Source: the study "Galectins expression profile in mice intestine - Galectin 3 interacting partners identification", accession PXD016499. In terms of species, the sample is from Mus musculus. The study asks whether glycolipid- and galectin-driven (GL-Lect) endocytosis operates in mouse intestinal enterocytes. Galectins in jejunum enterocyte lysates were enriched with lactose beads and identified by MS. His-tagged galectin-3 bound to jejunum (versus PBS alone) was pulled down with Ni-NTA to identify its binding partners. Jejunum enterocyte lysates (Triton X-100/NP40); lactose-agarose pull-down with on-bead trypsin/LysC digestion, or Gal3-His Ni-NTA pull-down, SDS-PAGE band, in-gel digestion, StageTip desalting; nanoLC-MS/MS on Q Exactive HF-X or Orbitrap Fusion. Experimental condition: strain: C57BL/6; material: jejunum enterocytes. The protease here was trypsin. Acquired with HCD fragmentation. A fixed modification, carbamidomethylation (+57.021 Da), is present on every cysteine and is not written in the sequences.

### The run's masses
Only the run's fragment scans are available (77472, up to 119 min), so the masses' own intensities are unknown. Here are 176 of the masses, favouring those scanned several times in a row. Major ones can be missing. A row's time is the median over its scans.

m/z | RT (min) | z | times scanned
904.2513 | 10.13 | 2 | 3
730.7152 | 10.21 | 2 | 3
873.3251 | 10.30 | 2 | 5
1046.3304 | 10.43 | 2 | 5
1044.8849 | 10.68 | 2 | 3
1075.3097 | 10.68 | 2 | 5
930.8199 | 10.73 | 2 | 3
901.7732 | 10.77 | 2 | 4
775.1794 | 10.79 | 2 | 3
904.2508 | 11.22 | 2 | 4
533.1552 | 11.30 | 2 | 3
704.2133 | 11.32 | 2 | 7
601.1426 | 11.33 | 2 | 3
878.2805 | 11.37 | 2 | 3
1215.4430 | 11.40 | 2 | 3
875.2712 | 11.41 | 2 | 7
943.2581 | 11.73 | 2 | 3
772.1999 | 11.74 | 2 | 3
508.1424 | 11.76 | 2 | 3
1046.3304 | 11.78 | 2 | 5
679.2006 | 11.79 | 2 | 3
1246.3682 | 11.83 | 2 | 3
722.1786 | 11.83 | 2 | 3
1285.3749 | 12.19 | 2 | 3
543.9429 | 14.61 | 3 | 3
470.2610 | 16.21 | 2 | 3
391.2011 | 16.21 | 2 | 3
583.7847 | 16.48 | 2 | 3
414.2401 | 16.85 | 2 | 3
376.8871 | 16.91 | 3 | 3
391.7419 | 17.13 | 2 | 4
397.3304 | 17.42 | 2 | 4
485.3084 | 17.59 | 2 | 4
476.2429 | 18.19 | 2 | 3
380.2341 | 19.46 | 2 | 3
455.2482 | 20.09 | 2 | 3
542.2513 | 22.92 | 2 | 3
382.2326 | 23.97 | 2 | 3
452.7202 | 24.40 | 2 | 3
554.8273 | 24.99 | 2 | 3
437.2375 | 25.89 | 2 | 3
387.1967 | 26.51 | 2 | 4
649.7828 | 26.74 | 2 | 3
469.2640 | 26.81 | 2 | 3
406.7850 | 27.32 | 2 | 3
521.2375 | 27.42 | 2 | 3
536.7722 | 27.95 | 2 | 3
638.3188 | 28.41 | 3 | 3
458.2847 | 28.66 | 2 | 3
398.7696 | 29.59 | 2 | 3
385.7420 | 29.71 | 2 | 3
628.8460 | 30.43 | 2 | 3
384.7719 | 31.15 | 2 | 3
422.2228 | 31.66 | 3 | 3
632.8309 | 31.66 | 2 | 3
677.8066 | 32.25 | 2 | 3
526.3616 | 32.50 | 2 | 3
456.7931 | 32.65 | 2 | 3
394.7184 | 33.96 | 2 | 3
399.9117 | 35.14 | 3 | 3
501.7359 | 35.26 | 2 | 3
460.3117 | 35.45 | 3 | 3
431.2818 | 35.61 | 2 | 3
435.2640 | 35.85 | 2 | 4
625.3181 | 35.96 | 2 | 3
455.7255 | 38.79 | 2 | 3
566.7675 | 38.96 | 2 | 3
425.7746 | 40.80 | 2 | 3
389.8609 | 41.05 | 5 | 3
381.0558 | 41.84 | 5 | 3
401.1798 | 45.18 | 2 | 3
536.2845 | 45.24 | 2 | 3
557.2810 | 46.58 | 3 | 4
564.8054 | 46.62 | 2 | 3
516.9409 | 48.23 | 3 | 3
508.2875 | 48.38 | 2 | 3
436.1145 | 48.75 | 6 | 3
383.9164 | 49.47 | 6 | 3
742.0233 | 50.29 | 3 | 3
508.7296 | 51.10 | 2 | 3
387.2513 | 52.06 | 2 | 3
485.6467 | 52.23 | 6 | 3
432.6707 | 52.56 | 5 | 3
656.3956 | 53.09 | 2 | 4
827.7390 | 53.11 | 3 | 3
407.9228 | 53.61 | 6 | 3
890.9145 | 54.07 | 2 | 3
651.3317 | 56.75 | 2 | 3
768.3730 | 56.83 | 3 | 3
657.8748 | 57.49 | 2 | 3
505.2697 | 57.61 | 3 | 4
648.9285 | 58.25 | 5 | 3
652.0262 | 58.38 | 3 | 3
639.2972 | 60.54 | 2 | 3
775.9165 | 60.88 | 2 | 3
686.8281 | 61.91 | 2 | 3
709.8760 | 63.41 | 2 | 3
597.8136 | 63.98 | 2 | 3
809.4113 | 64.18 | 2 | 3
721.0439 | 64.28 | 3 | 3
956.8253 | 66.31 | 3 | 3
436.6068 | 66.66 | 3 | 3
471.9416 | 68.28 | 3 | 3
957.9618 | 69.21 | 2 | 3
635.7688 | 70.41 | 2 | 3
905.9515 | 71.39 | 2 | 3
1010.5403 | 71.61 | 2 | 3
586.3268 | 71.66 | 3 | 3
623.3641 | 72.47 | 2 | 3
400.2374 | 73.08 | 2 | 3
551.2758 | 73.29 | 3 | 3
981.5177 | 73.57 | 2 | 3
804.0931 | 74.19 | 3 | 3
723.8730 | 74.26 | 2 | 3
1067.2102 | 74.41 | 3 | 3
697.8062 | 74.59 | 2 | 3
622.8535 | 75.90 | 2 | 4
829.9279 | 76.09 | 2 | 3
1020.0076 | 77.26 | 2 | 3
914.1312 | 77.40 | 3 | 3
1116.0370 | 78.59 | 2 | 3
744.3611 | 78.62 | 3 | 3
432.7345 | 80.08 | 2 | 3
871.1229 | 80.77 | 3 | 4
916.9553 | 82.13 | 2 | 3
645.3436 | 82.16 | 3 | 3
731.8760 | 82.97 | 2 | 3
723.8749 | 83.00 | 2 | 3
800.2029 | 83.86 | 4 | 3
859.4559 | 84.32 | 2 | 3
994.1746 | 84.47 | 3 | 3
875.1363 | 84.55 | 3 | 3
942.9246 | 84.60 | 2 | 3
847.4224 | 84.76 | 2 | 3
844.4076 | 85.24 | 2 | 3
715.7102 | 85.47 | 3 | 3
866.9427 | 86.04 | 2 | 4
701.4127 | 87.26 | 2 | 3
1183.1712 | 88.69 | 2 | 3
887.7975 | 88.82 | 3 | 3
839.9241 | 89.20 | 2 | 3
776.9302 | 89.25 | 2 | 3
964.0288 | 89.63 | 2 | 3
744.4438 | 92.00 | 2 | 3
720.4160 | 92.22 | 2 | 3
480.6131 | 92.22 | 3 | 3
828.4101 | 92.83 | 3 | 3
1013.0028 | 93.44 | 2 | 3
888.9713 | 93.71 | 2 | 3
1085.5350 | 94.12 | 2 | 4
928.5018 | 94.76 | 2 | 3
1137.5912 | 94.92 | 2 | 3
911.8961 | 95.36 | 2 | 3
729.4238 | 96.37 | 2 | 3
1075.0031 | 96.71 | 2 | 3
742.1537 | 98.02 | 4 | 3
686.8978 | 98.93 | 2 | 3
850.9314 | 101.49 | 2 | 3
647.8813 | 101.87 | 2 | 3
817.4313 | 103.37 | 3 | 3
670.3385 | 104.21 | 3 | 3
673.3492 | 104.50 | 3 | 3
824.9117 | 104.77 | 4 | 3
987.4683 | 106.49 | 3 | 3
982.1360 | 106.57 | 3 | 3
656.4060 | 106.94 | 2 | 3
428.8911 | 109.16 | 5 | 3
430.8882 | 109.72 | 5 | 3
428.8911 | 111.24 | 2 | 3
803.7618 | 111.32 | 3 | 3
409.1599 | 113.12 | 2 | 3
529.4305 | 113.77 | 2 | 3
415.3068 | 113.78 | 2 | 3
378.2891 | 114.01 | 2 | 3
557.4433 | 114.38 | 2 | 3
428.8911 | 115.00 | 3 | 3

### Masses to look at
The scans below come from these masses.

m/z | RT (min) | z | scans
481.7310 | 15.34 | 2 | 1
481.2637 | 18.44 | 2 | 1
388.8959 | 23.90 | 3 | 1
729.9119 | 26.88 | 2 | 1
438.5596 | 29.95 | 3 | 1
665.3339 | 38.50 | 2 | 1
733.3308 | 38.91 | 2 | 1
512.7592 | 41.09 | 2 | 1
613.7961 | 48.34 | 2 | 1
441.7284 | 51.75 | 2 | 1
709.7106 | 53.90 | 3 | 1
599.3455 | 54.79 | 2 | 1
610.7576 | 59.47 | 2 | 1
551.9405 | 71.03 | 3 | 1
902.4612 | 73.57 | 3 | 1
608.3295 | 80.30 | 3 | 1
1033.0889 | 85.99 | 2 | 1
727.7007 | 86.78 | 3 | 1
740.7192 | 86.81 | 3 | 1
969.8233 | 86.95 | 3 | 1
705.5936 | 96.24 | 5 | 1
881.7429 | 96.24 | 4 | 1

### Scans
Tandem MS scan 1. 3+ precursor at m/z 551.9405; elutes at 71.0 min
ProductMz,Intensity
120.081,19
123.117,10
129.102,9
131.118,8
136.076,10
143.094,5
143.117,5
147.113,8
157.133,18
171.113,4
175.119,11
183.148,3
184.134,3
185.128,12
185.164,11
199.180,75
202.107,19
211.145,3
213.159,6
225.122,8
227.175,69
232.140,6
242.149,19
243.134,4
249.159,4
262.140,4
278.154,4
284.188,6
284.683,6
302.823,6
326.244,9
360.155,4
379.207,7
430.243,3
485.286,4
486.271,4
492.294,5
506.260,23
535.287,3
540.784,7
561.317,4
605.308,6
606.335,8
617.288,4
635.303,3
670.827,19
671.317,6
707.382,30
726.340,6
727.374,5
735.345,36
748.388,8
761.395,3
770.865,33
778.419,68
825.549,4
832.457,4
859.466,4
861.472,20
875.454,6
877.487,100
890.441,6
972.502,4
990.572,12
Best candidate: LAEMETFRDILCR (very high, 99%)
Assigned peaks: 120.081 [imm(F)]; 157.133 [a2+]; 175.119 [y1+]; 185.128 [b2+]; 540.784 [y8++]; 561.317 [y4+]; 605.308 [y9++]; 670.827 [y10++]; 726.340 [y11-H2O++]; 735.345 [y11++]; 770.865 [y12++]
Probably mixed in: ILVATNLFGR (2+, m/z 552.33): 227.175 [b2+]; 232.140 [y2+]; 326.244 [b3+]; 379.207 [y3+]; 492.294 [y4+]; 606.335 [y5+]; 707.382 [y6+]; 778.419 [y7+]; 877.487 [y8+]; 990.572 [y9+]

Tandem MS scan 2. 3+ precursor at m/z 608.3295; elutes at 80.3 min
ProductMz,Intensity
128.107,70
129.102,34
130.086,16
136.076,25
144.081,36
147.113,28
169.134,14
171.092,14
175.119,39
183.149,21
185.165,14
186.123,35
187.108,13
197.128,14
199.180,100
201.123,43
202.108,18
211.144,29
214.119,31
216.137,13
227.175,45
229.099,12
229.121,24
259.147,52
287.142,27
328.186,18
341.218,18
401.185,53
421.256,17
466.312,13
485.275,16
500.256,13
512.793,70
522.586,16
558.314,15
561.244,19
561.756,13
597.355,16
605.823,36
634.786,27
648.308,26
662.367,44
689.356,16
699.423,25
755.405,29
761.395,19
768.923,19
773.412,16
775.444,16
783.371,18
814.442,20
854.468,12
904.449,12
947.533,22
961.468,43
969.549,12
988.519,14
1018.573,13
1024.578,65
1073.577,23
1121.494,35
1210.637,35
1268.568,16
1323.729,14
Best candidate: [Acetyl]-IMNVIGEPIDERGPIK (moderate, 80%)
Assigned peaks: 128.107 [a1+]; 129.102 [y1-H2O+]; 130.086 [y1-NH3+]; 147.113 [y1+]; 259.147 [a2+]; 287.142 [b2+]; 401.185 [b3+]; 500.256 [b4+]; 512.793 [y9++]; 605.823 [y11++]; 662.367 [y12++]; 768.923 [y14++]; 814.442 [y7+]; 1024.578 [y9+]; 1210.637 [y11+]; 1323.729 [y12+]

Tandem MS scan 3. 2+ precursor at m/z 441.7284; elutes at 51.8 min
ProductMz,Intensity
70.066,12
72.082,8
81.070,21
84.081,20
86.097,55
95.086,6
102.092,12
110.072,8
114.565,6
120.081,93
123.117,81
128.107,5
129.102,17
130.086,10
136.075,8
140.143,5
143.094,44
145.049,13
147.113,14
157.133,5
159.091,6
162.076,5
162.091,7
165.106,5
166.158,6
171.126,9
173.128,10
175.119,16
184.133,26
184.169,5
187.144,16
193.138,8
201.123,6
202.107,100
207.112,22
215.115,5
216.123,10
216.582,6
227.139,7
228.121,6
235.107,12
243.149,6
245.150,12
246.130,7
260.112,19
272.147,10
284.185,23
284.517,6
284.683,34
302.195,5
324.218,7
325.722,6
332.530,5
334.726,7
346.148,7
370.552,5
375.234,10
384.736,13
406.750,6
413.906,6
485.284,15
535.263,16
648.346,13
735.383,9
Best candidate: FSLCSIR (moderate, 80%)
Assigned peaks: 86.097 [imm(L/I)]; 120.081 [imm(F)]; 175.119 [y1+]; 207.112 [a2+]; 235.107 [b2+]; 375.234 [y3+]; 535.263 [y4+]; 648.346 [y5+]; 735.383 [y6+]

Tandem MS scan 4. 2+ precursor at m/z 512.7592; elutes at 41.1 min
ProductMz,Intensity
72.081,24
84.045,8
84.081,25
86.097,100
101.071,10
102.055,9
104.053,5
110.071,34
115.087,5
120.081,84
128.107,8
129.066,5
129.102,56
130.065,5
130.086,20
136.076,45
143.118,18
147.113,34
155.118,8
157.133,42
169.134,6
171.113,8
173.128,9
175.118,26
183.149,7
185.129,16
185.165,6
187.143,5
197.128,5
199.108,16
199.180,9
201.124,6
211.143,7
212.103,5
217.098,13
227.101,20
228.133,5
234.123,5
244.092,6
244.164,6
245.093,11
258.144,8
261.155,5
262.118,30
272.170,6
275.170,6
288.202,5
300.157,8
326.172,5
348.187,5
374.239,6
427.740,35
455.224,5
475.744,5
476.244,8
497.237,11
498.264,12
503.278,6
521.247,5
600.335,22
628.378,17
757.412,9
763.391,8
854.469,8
Best candidate: FNYPEVQK (very high, 99%)
Assigned peaks: 72.081 [imm(V)]; 84.045 [imm(E-H2O)]; 84.081 [imm(K-NH3)]; 101.071 [imm(Q)]; 102.055 [imm(E)]; 120.081 [imm(F)]; 129.102 [y1-H2O+]; 130.086 [y1-NH3+]; 136.076 [imm(Y)]; 147.113 [y1+]; 234.123 [a2+]; 245.093 [b2-NH3+]; 258.144 [y2-NH3+]; 262.118 [b2+]; 275.170 [y2+]; 326.172 [int. PEV]; 374.239 [y3+]; 503.278 [y4+]; 600.335 [y5+]; 763.391 [y6+]

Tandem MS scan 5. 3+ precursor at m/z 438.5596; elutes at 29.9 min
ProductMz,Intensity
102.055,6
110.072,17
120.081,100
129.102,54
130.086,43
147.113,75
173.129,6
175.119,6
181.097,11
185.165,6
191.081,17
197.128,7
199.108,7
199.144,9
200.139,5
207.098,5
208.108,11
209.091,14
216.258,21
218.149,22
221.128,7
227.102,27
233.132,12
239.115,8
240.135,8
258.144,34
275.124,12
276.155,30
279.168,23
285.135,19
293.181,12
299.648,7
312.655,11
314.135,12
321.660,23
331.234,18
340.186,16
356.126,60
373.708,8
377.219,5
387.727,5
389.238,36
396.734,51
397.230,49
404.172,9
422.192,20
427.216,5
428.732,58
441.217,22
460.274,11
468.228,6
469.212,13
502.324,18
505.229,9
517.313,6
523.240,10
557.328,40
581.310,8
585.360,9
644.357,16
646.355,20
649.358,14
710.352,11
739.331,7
Best candidate: FHHTFSPEIAK (very high, 99%)
Assigned peaks: 102.055 [imm(E)]; 110.072 [imm(H)]; 120.081 [imm(F)]; 129.102 [y1-H2O+]; 130.086 [y1-NH3+]; 147.113 [y1+]; 200.139 [y2-H2O+]; 218.149 [y2+]; 279.168 [y5++]; 285.135 [b2+]; 314.135 [int. SPE]; 331.234 [y3+]; 340.186 [int. PEI]; 422.192 [b3+]; 427.216 [int. SPEI]; 460.274 [y4+]; 505.229 [b4-H2O+]; 523.240 [b4+]; 557.328 [y5+]; 644.357 [y6+]; 739.331 [b6-H2O+]

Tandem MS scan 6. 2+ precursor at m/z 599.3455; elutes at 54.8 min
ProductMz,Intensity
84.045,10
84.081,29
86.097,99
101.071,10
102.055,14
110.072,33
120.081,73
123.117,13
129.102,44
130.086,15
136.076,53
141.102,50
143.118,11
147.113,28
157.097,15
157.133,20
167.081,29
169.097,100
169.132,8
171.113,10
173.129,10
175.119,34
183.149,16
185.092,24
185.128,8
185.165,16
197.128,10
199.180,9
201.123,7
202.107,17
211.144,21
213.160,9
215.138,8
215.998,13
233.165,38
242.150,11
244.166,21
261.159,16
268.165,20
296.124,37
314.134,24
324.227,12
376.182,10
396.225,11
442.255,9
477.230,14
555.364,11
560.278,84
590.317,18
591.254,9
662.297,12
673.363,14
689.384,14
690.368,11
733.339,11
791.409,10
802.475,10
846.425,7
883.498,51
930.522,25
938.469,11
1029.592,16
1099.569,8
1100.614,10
Best candidate: not identified

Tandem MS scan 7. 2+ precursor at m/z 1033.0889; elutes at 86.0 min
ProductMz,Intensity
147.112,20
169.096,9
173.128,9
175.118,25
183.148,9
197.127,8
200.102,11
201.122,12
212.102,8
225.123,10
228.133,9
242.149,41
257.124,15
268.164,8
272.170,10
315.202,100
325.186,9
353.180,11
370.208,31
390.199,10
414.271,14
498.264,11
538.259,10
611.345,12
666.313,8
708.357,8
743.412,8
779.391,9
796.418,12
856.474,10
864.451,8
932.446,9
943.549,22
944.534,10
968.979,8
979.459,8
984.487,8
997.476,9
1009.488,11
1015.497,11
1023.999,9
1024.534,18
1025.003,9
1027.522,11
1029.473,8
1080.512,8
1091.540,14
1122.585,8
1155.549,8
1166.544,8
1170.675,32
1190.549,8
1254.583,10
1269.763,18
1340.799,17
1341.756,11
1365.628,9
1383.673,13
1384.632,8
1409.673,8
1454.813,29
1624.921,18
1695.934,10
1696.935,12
Best candidate: LQQAGLNAVNISLDTLVPAK (very high, 99%)
Assigned peaks: 147.112 [y1+]; 169.096 [int. PA]; 197.127 [int. VP]; 200.102 [int. QA]; 201.122 [y2-NH3+]; 225.123 [b2-NH3+]; 228.133 [int. LN]; 242.149 [b2+]; 257.124 [int. QQ]; 268.164 [int. VPA]; 315.202 [y3+]; 353.180 [b3-NH3+]; 370.208 [b3+]; 414.271 [y4+]; 498.264 [b5+]; 611.345 [b6+]; 708.357 [b7-NH3+]; 779.391 [b8-NH3+]; 796.418 [b8+]; 943.549 [y9+]; 1170.675 [y11+]; 1454.813 [y14+]; 1624.921 [y16+]; 1695.934 [y17+]; 1696.935 [y17+ M+1]

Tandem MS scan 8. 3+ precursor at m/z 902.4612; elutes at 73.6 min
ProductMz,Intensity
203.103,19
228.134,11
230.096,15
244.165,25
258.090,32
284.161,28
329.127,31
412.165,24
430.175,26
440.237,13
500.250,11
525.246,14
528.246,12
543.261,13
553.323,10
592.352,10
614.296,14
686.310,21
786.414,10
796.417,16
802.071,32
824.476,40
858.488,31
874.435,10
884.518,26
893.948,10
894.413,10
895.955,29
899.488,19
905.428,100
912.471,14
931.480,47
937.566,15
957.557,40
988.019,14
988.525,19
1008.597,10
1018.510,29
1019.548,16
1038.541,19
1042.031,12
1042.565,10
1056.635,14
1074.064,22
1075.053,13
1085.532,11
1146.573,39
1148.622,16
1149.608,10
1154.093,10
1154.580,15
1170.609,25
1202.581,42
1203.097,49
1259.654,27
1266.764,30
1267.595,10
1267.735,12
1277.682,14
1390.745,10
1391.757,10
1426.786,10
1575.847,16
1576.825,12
Best candidate: TTVPCATIAGFCCPLVVTM[Oxidation]RPIPK (very high, 99%)
Assigned peaks: 203.103 [b2+]; 244.165 [y2+]; 284.161 [b3-H2O+]; 329.127 [int. PCA]; 430.175 [int. PCAT]; 543.261 [int. PCATI]; 614.296 [int. PCATIA]; 802.071 [y21+++]; 858.488 [y7+]; 895.955 [y15++]; 931.480 [y16++]; 957.557 [y8+]; 988.019 [y17++]; 988.525 [y17++ M+1]; 1038.541 [y18++]; 1056.635 [y9+]; 1074.064 [y19++]; 1154.093 [y20++]; 1266.764 [y11+]; 1426.786 [y12+]
Probably mixed in: LGPNYLQIPVNCPYR (2+, m/z 902.46): 786.414 [b7+]; 905.428 [y7+]; 1018.510 [y8+]; 1146.573 [y9+]; 1259.654 [y10+]

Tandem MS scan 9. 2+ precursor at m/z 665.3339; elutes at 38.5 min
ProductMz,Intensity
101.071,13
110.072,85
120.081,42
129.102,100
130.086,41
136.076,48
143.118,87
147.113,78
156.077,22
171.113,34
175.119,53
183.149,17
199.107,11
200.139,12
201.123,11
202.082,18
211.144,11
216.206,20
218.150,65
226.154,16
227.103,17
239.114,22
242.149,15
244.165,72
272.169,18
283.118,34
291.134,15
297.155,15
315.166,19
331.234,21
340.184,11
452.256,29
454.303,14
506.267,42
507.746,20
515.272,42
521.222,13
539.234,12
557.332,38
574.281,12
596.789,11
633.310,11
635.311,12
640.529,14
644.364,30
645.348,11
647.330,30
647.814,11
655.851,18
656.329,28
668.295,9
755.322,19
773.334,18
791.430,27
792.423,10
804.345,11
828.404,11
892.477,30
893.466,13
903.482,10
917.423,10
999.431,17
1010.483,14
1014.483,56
Against scan 5, the neutral mass is about 16.00 Da heavier. Recurring here: scan 5's y1+, y2+, y3+, y5+ and y6+. Shifted by that mass: that scan's b4+ to 539.234.
Best candidate: FH[Oxidation]HTFSPEIAK (moderate, 70%)
Assigned peaks: 110.072 [imm(H)]; 120.081 [imm(F)]; 129.102 [y1-H2O+]; 130.086 [y1-NH3+]; 147.113 [y1+]; 199.107 [int. PE-CO]; 200.139 [y2-H2O+]; 201.123 [y2-NH3+]; 218.150 [y2+]; 227.103 [int. PE]; 239.114 [int. HT]; 283.118 [b2-H2O+]; 331.234 [y3+]; 340.184 [int. PEI]; 506.267 [y9-H2O++]; 515.272 [y9++]; 521.222 [b4-H2O+]; 539.234 [b4+]; 557.332 [y5+]; 644.364 [y6+]; 656.329 [p-H2O++]; 668.295 [b5-H2O+]; 755.322 [b6-H2O+]; 773.334 [b6+]; 791.430 [y7+]; 892.477 [y8+]; 999.431 [b8+]

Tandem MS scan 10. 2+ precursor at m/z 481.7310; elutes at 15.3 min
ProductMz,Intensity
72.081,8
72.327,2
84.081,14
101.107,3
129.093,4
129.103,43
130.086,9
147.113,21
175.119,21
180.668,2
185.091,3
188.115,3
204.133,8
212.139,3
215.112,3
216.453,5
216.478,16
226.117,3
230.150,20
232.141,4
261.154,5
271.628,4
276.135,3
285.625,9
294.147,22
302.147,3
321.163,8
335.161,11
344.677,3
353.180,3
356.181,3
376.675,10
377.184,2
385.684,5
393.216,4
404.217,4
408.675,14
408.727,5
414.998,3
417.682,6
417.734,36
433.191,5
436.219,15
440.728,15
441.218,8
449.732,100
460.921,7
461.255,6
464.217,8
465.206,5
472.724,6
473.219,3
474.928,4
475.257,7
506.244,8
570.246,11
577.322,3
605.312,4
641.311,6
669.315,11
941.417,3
Best candidate: M[Oxidation]REHVM[Oxidation]K (high, 95%)
Assigned peaks: 72.081 [imm(V)]; 84.081 [imm(K-NH3)]; 101.107 [imm(K)]; 129.103 [y1-H2O+]; 130.086 [y1-NH3+]; 147.113 [y1+]; 230.150 [y2-CH4SO+]; 285.625 [b4++]; 294.147 [y2+]; 335.161 [b5++]; 393.216 [y3+]; 408.675 [b6++]; 433.191 [b3+]; 449.732 [p-CH4SO++]; 472.724 [p-H2O++]; 473.219 [p-NH3++]; 506.244 [b4-CH4SO+]; 570.246 [b4+]; 605.312 [b5-CH4SO+]; 641.311 [y5-H2O+]; 669.315 [b5+]

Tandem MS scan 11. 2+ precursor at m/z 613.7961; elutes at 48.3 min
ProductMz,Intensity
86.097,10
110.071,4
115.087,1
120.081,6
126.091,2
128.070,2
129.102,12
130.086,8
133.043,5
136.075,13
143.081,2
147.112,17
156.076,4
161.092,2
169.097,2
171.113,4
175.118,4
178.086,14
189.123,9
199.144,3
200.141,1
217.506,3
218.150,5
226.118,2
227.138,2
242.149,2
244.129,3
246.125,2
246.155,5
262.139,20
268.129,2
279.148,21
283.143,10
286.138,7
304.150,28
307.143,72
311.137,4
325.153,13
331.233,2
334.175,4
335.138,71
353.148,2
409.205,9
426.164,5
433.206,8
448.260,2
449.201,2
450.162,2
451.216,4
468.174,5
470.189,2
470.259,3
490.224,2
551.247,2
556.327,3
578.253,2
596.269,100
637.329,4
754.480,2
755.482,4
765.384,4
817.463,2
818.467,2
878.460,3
Best candidate: TSCLQYLDAR (moderate, 80%) or DKRDTSNFDK isolated at M+1 (very low, 5%)
Assigned peaks, taking the likeliest candidate: 86.097 [imm(L/I)]; 133.043 [imm(C(cam))]; 136.075 [imm(Y)]; 161.092 [a2+]; 175.118 [y1+]; 246.155 [y2+]; 637.329 [y5+]; 765.384 [y6+]; 878.460 [y7+]

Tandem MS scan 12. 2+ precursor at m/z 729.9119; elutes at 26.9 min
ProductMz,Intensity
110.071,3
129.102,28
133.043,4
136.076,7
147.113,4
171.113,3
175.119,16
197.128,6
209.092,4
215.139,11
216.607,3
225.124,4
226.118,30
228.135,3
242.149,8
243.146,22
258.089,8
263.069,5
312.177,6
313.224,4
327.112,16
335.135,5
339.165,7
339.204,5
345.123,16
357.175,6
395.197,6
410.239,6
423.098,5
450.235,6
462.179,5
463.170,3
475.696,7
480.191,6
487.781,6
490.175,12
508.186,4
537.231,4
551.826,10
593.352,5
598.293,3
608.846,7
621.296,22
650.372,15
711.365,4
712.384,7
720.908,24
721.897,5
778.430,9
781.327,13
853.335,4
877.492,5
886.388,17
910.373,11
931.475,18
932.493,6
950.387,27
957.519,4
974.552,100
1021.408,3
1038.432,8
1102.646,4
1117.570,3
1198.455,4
Best candidate: ELNKPVQGPLAHR (very high, 99%)
Assigned peaks: 110.071 [imm(H)]; 175.119 [y1+]; 215.139 [a2+]; 225.124 [b2-H2O+]; 312.177 [y2+]; 339.165 [b3-H2O+]; 339.204 [int. GPLA]; 357.175 [b3+]; 487.781 [y9++]; 551.826 [y10++]; 593.352 [y5+]; 608.846 [y11++]; 650.372 [y6+]; 720.908 [p-H2O++]; 778.430 [y7+]; 877.492 [y8+]; 957.519 [y9-NH3+]; 974.552 [y9+]; 1102.646 [y10+]
Probably mixed in: CPSYPGSGDGEM[Oxidation]GK (2+, m/z 729.29): 147.113 [y1+]; 258.089 [b2+]; 345.123 [b3+]; 508.186 [b4+]; 537.231 [y5+]; 853.335 [y9+]; 950.387 [y10+]

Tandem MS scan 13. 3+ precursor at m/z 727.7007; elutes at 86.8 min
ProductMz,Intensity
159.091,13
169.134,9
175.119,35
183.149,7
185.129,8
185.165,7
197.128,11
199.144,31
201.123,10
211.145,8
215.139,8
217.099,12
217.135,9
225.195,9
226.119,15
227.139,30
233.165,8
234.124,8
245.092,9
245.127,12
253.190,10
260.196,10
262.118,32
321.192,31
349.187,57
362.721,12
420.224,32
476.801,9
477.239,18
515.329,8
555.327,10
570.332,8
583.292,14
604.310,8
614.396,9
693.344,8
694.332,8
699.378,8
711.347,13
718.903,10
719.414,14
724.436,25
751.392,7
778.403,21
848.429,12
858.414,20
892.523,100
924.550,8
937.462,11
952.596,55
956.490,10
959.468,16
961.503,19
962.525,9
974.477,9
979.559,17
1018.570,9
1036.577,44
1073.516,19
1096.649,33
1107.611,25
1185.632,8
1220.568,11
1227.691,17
Best candidate: FNVDKPFIFNTFQCYLK (very high, 99%)
Assigned peaks: 234.124 [a2+]; 245.092 [b2-NH3+]; 260.196 [y2+]; 262.118 [b2+]; 583.292 [y4+]; 604.310 [b5+]; 694.332 [y5-NH3+]; 711.347 [y5+]; 848.429 [b7+]; 858.414 [y6+]; 959.468 [y7+]; 961.503 [b8+]; 1073.516 [y8+]; 1220.568 [y9+]

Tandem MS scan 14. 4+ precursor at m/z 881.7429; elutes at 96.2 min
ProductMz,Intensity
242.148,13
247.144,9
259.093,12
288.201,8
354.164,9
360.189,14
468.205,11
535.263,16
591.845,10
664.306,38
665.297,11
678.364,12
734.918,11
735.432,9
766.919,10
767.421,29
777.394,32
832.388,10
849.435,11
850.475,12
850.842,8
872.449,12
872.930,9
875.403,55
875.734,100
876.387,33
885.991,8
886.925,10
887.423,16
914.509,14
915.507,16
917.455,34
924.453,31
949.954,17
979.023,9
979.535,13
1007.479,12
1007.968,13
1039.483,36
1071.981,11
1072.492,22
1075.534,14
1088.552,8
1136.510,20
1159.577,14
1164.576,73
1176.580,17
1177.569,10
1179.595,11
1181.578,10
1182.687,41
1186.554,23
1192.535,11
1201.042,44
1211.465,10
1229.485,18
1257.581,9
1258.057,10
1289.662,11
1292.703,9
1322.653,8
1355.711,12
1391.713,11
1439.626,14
Best candidate: FVLSKGHAAPILYAVWAEAGFLPEAELLNLRK (low, 60%)
Assigned peaks: 247.144 [b2+]; 591.845 [y10++]; 734.918 [b14++]; 850.475 [y15++]; 885.991 [y16++]; 979.023 [y17++]; 1182.687 [y10+]

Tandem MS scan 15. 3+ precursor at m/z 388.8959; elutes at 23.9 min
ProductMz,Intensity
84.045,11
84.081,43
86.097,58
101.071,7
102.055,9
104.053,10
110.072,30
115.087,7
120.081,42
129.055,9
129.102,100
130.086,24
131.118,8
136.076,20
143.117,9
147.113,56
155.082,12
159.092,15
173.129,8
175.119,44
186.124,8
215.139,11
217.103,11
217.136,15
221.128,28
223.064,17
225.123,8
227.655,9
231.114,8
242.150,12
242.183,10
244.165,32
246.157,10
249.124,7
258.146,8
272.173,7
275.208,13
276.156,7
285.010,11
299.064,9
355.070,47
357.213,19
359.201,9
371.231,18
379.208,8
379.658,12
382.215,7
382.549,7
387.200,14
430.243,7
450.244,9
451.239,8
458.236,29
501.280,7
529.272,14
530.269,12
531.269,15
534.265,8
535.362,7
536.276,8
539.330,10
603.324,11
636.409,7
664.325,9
Best candidate: RETAATFLKK (very high, 99%)
Assigned peaks: 84.045 [imm(E-H2O)]; 84.081 [imm(K-NH3)]; 86.097 [imm(L/I)]; 102.055 [imm(E)]; 120.081 [imm(F)]; 129.102 [y1-H2O+]; 130.086 [y1-NH3+]; 147.113 [y1+]; 275.208 [y2+]; 359.201 [a3+]; 387.200 [b3+]; 430.243 [a4+]; 458.236 [b4+]; 501.280 [b9-NH3++]; 529.272 [b5+]; 535.362 [y4+]; 636.409 [y5+]

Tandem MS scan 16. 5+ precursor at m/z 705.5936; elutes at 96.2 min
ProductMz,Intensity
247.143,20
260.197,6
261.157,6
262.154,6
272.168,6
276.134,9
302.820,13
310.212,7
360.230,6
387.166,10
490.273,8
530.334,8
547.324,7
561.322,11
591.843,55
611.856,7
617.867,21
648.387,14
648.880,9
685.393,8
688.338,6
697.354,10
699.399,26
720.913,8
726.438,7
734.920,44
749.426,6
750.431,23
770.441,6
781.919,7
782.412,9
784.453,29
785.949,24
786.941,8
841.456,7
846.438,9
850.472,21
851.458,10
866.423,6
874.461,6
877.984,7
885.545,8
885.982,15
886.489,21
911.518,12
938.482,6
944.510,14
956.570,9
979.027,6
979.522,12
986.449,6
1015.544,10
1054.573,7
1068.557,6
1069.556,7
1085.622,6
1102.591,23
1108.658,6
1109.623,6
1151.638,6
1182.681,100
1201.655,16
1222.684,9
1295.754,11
Best candidate: FVLSKGHAAPILYAVWAEAGFLPEAELLNLRK (very high, 99%)
Assigned peaks: 247.143 [b2+]; 261.157 [int. FL]; 276.134 [int. AGF]; 360.230 [b3+]; 387.166 [int. WAE]; 490.273 [b14+++]; 530.334 [y4+]; 561.322 [b11++]; 591.843 [y10++]; 617.867 [b12++]; 648.387 [y11++]; 699.399 [b13++]; 734.920 [b14++]; 750.431 [y13++]; 784.453 [b15++]; 785.949 [y14++]; 841.456 [y15-H2O++]; 850.472 [y15++]; 885.545 [y7+]; 885.982 [y16++]; 886.489 [y16++ M+1]; 911.518 [b9+]; 956.570 [y8+]; 979.027 [y17++]; 979.522 [y17++ M+1]; 1085.622 [y9+]; 1182.681 [y10+]; 1295.754 [y11+]

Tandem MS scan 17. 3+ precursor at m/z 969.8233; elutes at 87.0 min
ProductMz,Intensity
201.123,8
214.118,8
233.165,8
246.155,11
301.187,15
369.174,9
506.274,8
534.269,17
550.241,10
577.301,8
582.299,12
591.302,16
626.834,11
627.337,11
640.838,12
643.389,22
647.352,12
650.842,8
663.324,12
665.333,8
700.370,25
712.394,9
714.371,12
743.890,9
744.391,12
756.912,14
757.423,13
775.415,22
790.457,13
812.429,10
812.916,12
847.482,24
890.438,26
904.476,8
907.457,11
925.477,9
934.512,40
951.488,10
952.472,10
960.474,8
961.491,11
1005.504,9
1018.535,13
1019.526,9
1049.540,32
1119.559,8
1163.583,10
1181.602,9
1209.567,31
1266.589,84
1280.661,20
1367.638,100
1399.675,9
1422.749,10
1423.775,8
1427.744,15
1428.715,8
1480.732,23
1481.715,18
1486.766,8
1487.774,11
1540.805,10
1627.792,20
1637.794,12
Best candidate: [Gln->pyro-Glu]-QVVSHLQDKYVFITGCDSGFGNLLAR (very high, 99%)
Assigned peaks: 246.155 [y2+]; 506.274 [a5+]; 534.269 [b5+]; 582.299 [b10-H2O++]; 591.302 [b10++]; 640.838 [b11++]; 643.389 [y6+]; 647.352 [b6+]; 714.371 [b12++]; 775.415 [b7+]; 790.457 [y7+]; 812.429 [b14-H2O++]; 812.916 [b14-NH3++]; 847.482 [y8+]; 890.438 [b8+]; 934.512 [y9+]; 1018.535 [b9+]; 1049.540 [y10+]; 1163.583 [b10-H2O+]; 1181.602 [b10+]; 1209.567 [y11+]; 1266.589 [y12+]; 1280.661 [b11+]; 1367.638 [y13+]; 1427.744 [b12+]; 1480.732 [y14+]; 1540.805 [b13+]; 1627.792 [y15+]

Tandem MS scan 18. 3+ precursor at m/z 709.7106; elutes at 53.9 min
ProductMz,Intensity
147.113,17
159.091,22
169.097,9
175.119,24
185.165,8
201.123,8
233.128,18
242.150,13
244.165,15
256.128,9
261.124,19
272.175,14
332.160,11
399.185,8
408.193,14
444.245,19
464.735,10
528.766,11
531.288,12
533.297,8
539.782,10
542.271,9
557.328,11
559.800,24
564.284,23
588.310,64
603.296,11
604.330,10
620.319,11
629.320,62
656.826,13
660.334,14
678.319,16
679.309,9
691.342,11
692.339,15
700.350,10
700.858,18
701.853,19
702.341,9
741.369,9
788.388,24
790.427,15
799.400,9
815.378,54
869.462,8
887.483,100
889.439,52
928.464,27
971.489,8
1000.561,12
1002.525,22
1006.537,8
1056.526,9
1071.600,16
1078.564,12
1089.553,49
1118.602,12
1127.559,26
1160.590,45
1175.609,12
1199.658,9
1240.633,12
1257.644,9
Best candidate: RAGEQSWIQALPSVAKEEK (very high, 99%)
Assigned peaks: 147.113 [y1+]; 159.091 [imm(W)]; 399.185 [b7-H2O++]; 408.193 [b7++]; 444.245 [y8++]; 464.735 [b8++]; 528.766 [b9++]; 533.297 [y4+]; 542.271 [b5+]; 564.284 [b10++]; 604.330 [y5+]; 790.427 [y7+]; 815.378 [b7+]; 869.462 [y8-H2O+]; 887.483 [y8+]; 928.464 [b8+]; 1000.561 [y9+]; 1056.526 [b9+]; 1071.600 [y10+]; 1127.559 [b10+]; 1199.658 [y11+]; 1240.633 [b11+]

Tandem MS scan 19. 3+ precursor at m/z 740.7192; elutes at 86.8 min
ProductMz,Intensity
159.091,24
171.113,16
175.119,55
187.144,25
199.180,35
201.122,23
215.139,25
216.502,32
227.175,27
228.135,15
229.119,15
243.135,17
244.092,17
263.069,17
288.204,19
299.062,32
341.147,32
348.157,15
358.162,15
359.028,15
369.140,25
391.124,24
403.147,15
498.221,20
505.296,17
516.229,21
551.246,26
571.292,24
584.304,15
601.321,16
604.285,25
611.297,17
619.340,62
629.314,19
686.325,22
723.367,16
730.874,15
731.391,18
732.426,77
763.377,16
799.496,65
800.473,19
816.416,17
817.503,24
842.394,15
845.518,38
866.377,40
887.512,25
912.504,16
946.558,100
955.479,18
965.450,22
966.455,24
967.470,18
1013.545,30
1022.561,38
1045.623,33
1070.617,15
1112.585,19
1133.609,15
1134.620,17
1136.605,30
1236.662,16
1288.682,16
Best candidate: GTDELLGVM[Oxidation]DQVTIINSTLGK (very high, 99%)
Assigned peaks: 201.122 [y4-NH3++]; 358.162 [int. DEL]; 403.147 [b4+]; 498.221 [b5-H2O+]; 505.296 [y5+]; 516.229 [b5+]; 601.321 [a6+]; 611.297 [b6-H2O+]; 619.340 [y6+]; 629.314 [b6+]; 732.426 [y7+]; 845.518 [y8+]; 946.558 [y9+]; 1045.623 [y10+]

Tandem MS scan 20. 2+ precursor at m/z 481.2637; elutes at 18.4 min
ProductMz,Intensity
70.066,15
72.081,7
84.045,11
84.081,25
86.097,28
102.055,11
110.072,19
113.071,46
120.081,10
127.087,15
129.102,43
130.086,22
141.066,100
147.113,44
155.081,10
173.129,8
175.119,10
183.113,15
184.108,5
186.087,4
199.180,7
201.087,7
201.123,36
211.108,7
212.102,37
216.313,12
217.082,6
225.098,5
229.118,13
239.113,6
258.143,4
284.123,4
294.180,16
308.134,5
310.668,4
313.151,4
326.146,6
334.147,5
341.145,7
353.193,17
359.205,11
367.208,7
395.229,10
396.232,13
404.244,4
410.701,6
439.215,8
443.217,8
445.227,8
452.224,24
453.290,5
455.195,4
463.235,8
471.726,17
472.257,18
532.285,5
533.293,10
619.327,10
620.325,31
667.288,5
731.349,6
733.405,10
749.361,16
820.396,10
Best candidate: EVLSEKEK (very high, 98%)
Assigned peaks: 72.081 [imm(V)]; 84.045 [imm(E-H2O)]; 84.081 [imm(K-NH3)]; 86.097 [imm(L/I)]; 102.055 [a1+]; 129.102 [y1-H2O+]; 130.086 [y1-NH3+]; 147.113 [y1+]; 201.123 [a2+]; 211.108 [b2-H2O+]; 229.118 [b2+]; 258.143 [y2-H2O+]; 310.668 [y5++]; 367.208 [y6++]; 472.257 [p-H2O++]; 533.293 [y4+]; 620.325 [y5+]; 733.405 [y6+]

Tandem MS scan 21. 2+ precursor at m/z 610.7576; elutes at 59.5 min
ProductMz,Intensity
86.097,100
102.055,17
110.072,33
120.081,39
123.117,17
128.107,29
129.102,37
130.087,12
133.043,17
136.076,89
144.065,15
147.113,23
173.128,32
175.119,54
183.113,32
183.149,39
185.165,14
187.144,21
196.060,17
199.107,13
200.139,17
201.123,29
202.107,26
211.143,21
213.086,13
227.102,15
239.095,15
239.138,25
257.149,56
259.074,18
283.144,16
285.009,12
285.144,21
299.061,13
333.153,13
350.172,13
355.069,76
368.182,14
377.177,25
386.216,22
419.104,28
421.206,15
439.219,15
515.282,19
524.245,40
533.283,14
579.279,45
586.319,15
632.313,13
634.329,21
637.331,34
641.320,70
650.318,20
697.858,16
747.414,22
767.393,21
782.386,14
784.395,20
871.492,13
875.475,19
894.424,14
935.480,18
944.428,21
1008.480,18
Best candidate: EM[Oxidation]CFLFSDR (very high, 99%)
Assigned peaks: 86.097 [imm(L/I)]; 102.055 [a1+]; 120.081 [imm(F)]; 133.043 [imm(C(cam))]; 175.119 [y1+]; 213.086 [b2-CH4SO+]; 259.074 [b2-H2O+]; 377.177 [y3+]; 419.104 [b3-H2O+]; 524.245 [y4+]; 637.331 [y5+]; 784.395 [y6+]; 944.428 [y7+]

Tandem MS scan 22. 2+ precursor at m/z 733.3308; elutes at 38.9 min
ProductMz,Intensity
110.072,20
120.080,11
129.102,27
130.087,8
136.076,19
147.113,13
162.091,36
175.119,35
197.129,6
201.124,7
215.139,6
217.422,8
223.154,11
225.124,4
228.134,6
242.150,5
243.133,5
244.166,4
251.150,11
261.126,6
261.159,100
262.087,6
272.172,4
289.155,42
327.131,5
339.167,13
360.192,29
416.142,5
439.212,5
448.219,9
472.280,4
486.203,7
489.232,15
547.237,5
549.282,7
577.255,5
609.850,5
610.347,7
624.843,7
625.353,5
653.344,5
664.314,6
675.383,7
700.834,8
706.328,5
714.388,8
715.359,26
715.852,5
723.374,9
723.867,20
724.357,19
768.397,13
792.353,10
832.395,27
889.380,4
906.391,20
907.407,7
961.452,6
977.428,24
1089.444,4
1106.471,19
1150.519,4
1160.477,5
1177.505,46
Best candidate: [Delta:H(2)C(2)]-VYAEANSQESADR (moderate, 80%)
Assigned peaks: 136.076 [imm(Y)]; 175.119 [y1+]; 261.159 [a2+]; 289.155 [b2+]; 360.192 [b3+]; 448.219 [y4+]; 489.232 [b4+]; 577.255 [y5+]; 792.353 [y7+]; 906.391 [y8+]; 977.428 [y9+]; 1089.444 [y10-NH3+]; 1106.471 [y10+]; 1160.477 [y11-NH3+]; 1177.505 [y11+]

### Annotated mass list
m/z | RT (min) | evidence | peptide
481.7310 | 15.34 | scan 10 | M[Oxidation]REHVM[Oxidation]K
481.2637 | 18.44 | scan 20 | EVLSEKEK
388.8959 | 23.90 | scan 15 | RETAATFLKK
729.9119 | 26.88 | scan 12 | ELNKPVQGPLAHR
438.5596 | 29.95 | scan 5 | FHHTFSPEIAK
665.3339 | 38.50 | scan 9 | FH[Oxidation]HTFSPEIAK (uncertain)
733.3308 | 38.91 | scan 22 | [Delta:H(2)C(2)]-VYAEANSQESADR (uncertain)
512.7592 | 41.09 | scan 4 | FNYPEVQK
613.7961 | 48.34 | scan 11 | TSCLQYLDAR (uncertain)
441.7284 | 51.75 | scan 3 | FSLCSIR (uncertain)
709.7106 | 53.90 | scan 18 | RAGEQSWIQALPSVAKEEK
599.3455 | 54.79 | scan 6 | unlabelled
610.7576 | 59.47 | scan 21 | EM[Oxidation]CFLFSDR
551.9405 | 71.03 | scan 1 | LAEMETFRDILCR
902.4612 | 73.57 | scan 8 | TTVPCATIAGFCCPLVVTM[Oxidation]RPIPK
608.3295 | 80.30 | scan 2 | [Acetyl]-IMNVIGEPIDERGPIK (uncertain)
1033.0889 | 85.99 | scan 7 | LQQAGLNAVNISLDTLVPAK
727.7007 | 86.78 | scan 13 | FNVDKPFIFNTFQCYLK
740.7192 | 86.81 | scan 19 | GTDELLGVM[Oxidation]DQVTIINSTLGK
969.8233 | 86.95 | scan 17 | [Gln->pyro-Glu]-QVVSHLQDKYVFITGCDSGFGNLLAR
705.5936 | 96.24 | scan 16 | FVLSKGHAAPILYAVWAEAGFLPEAELLNLRK
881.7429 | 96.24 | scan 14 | FVLSKGHAAPILYAVWAEAGFLPEAELLNLRK (uncertain)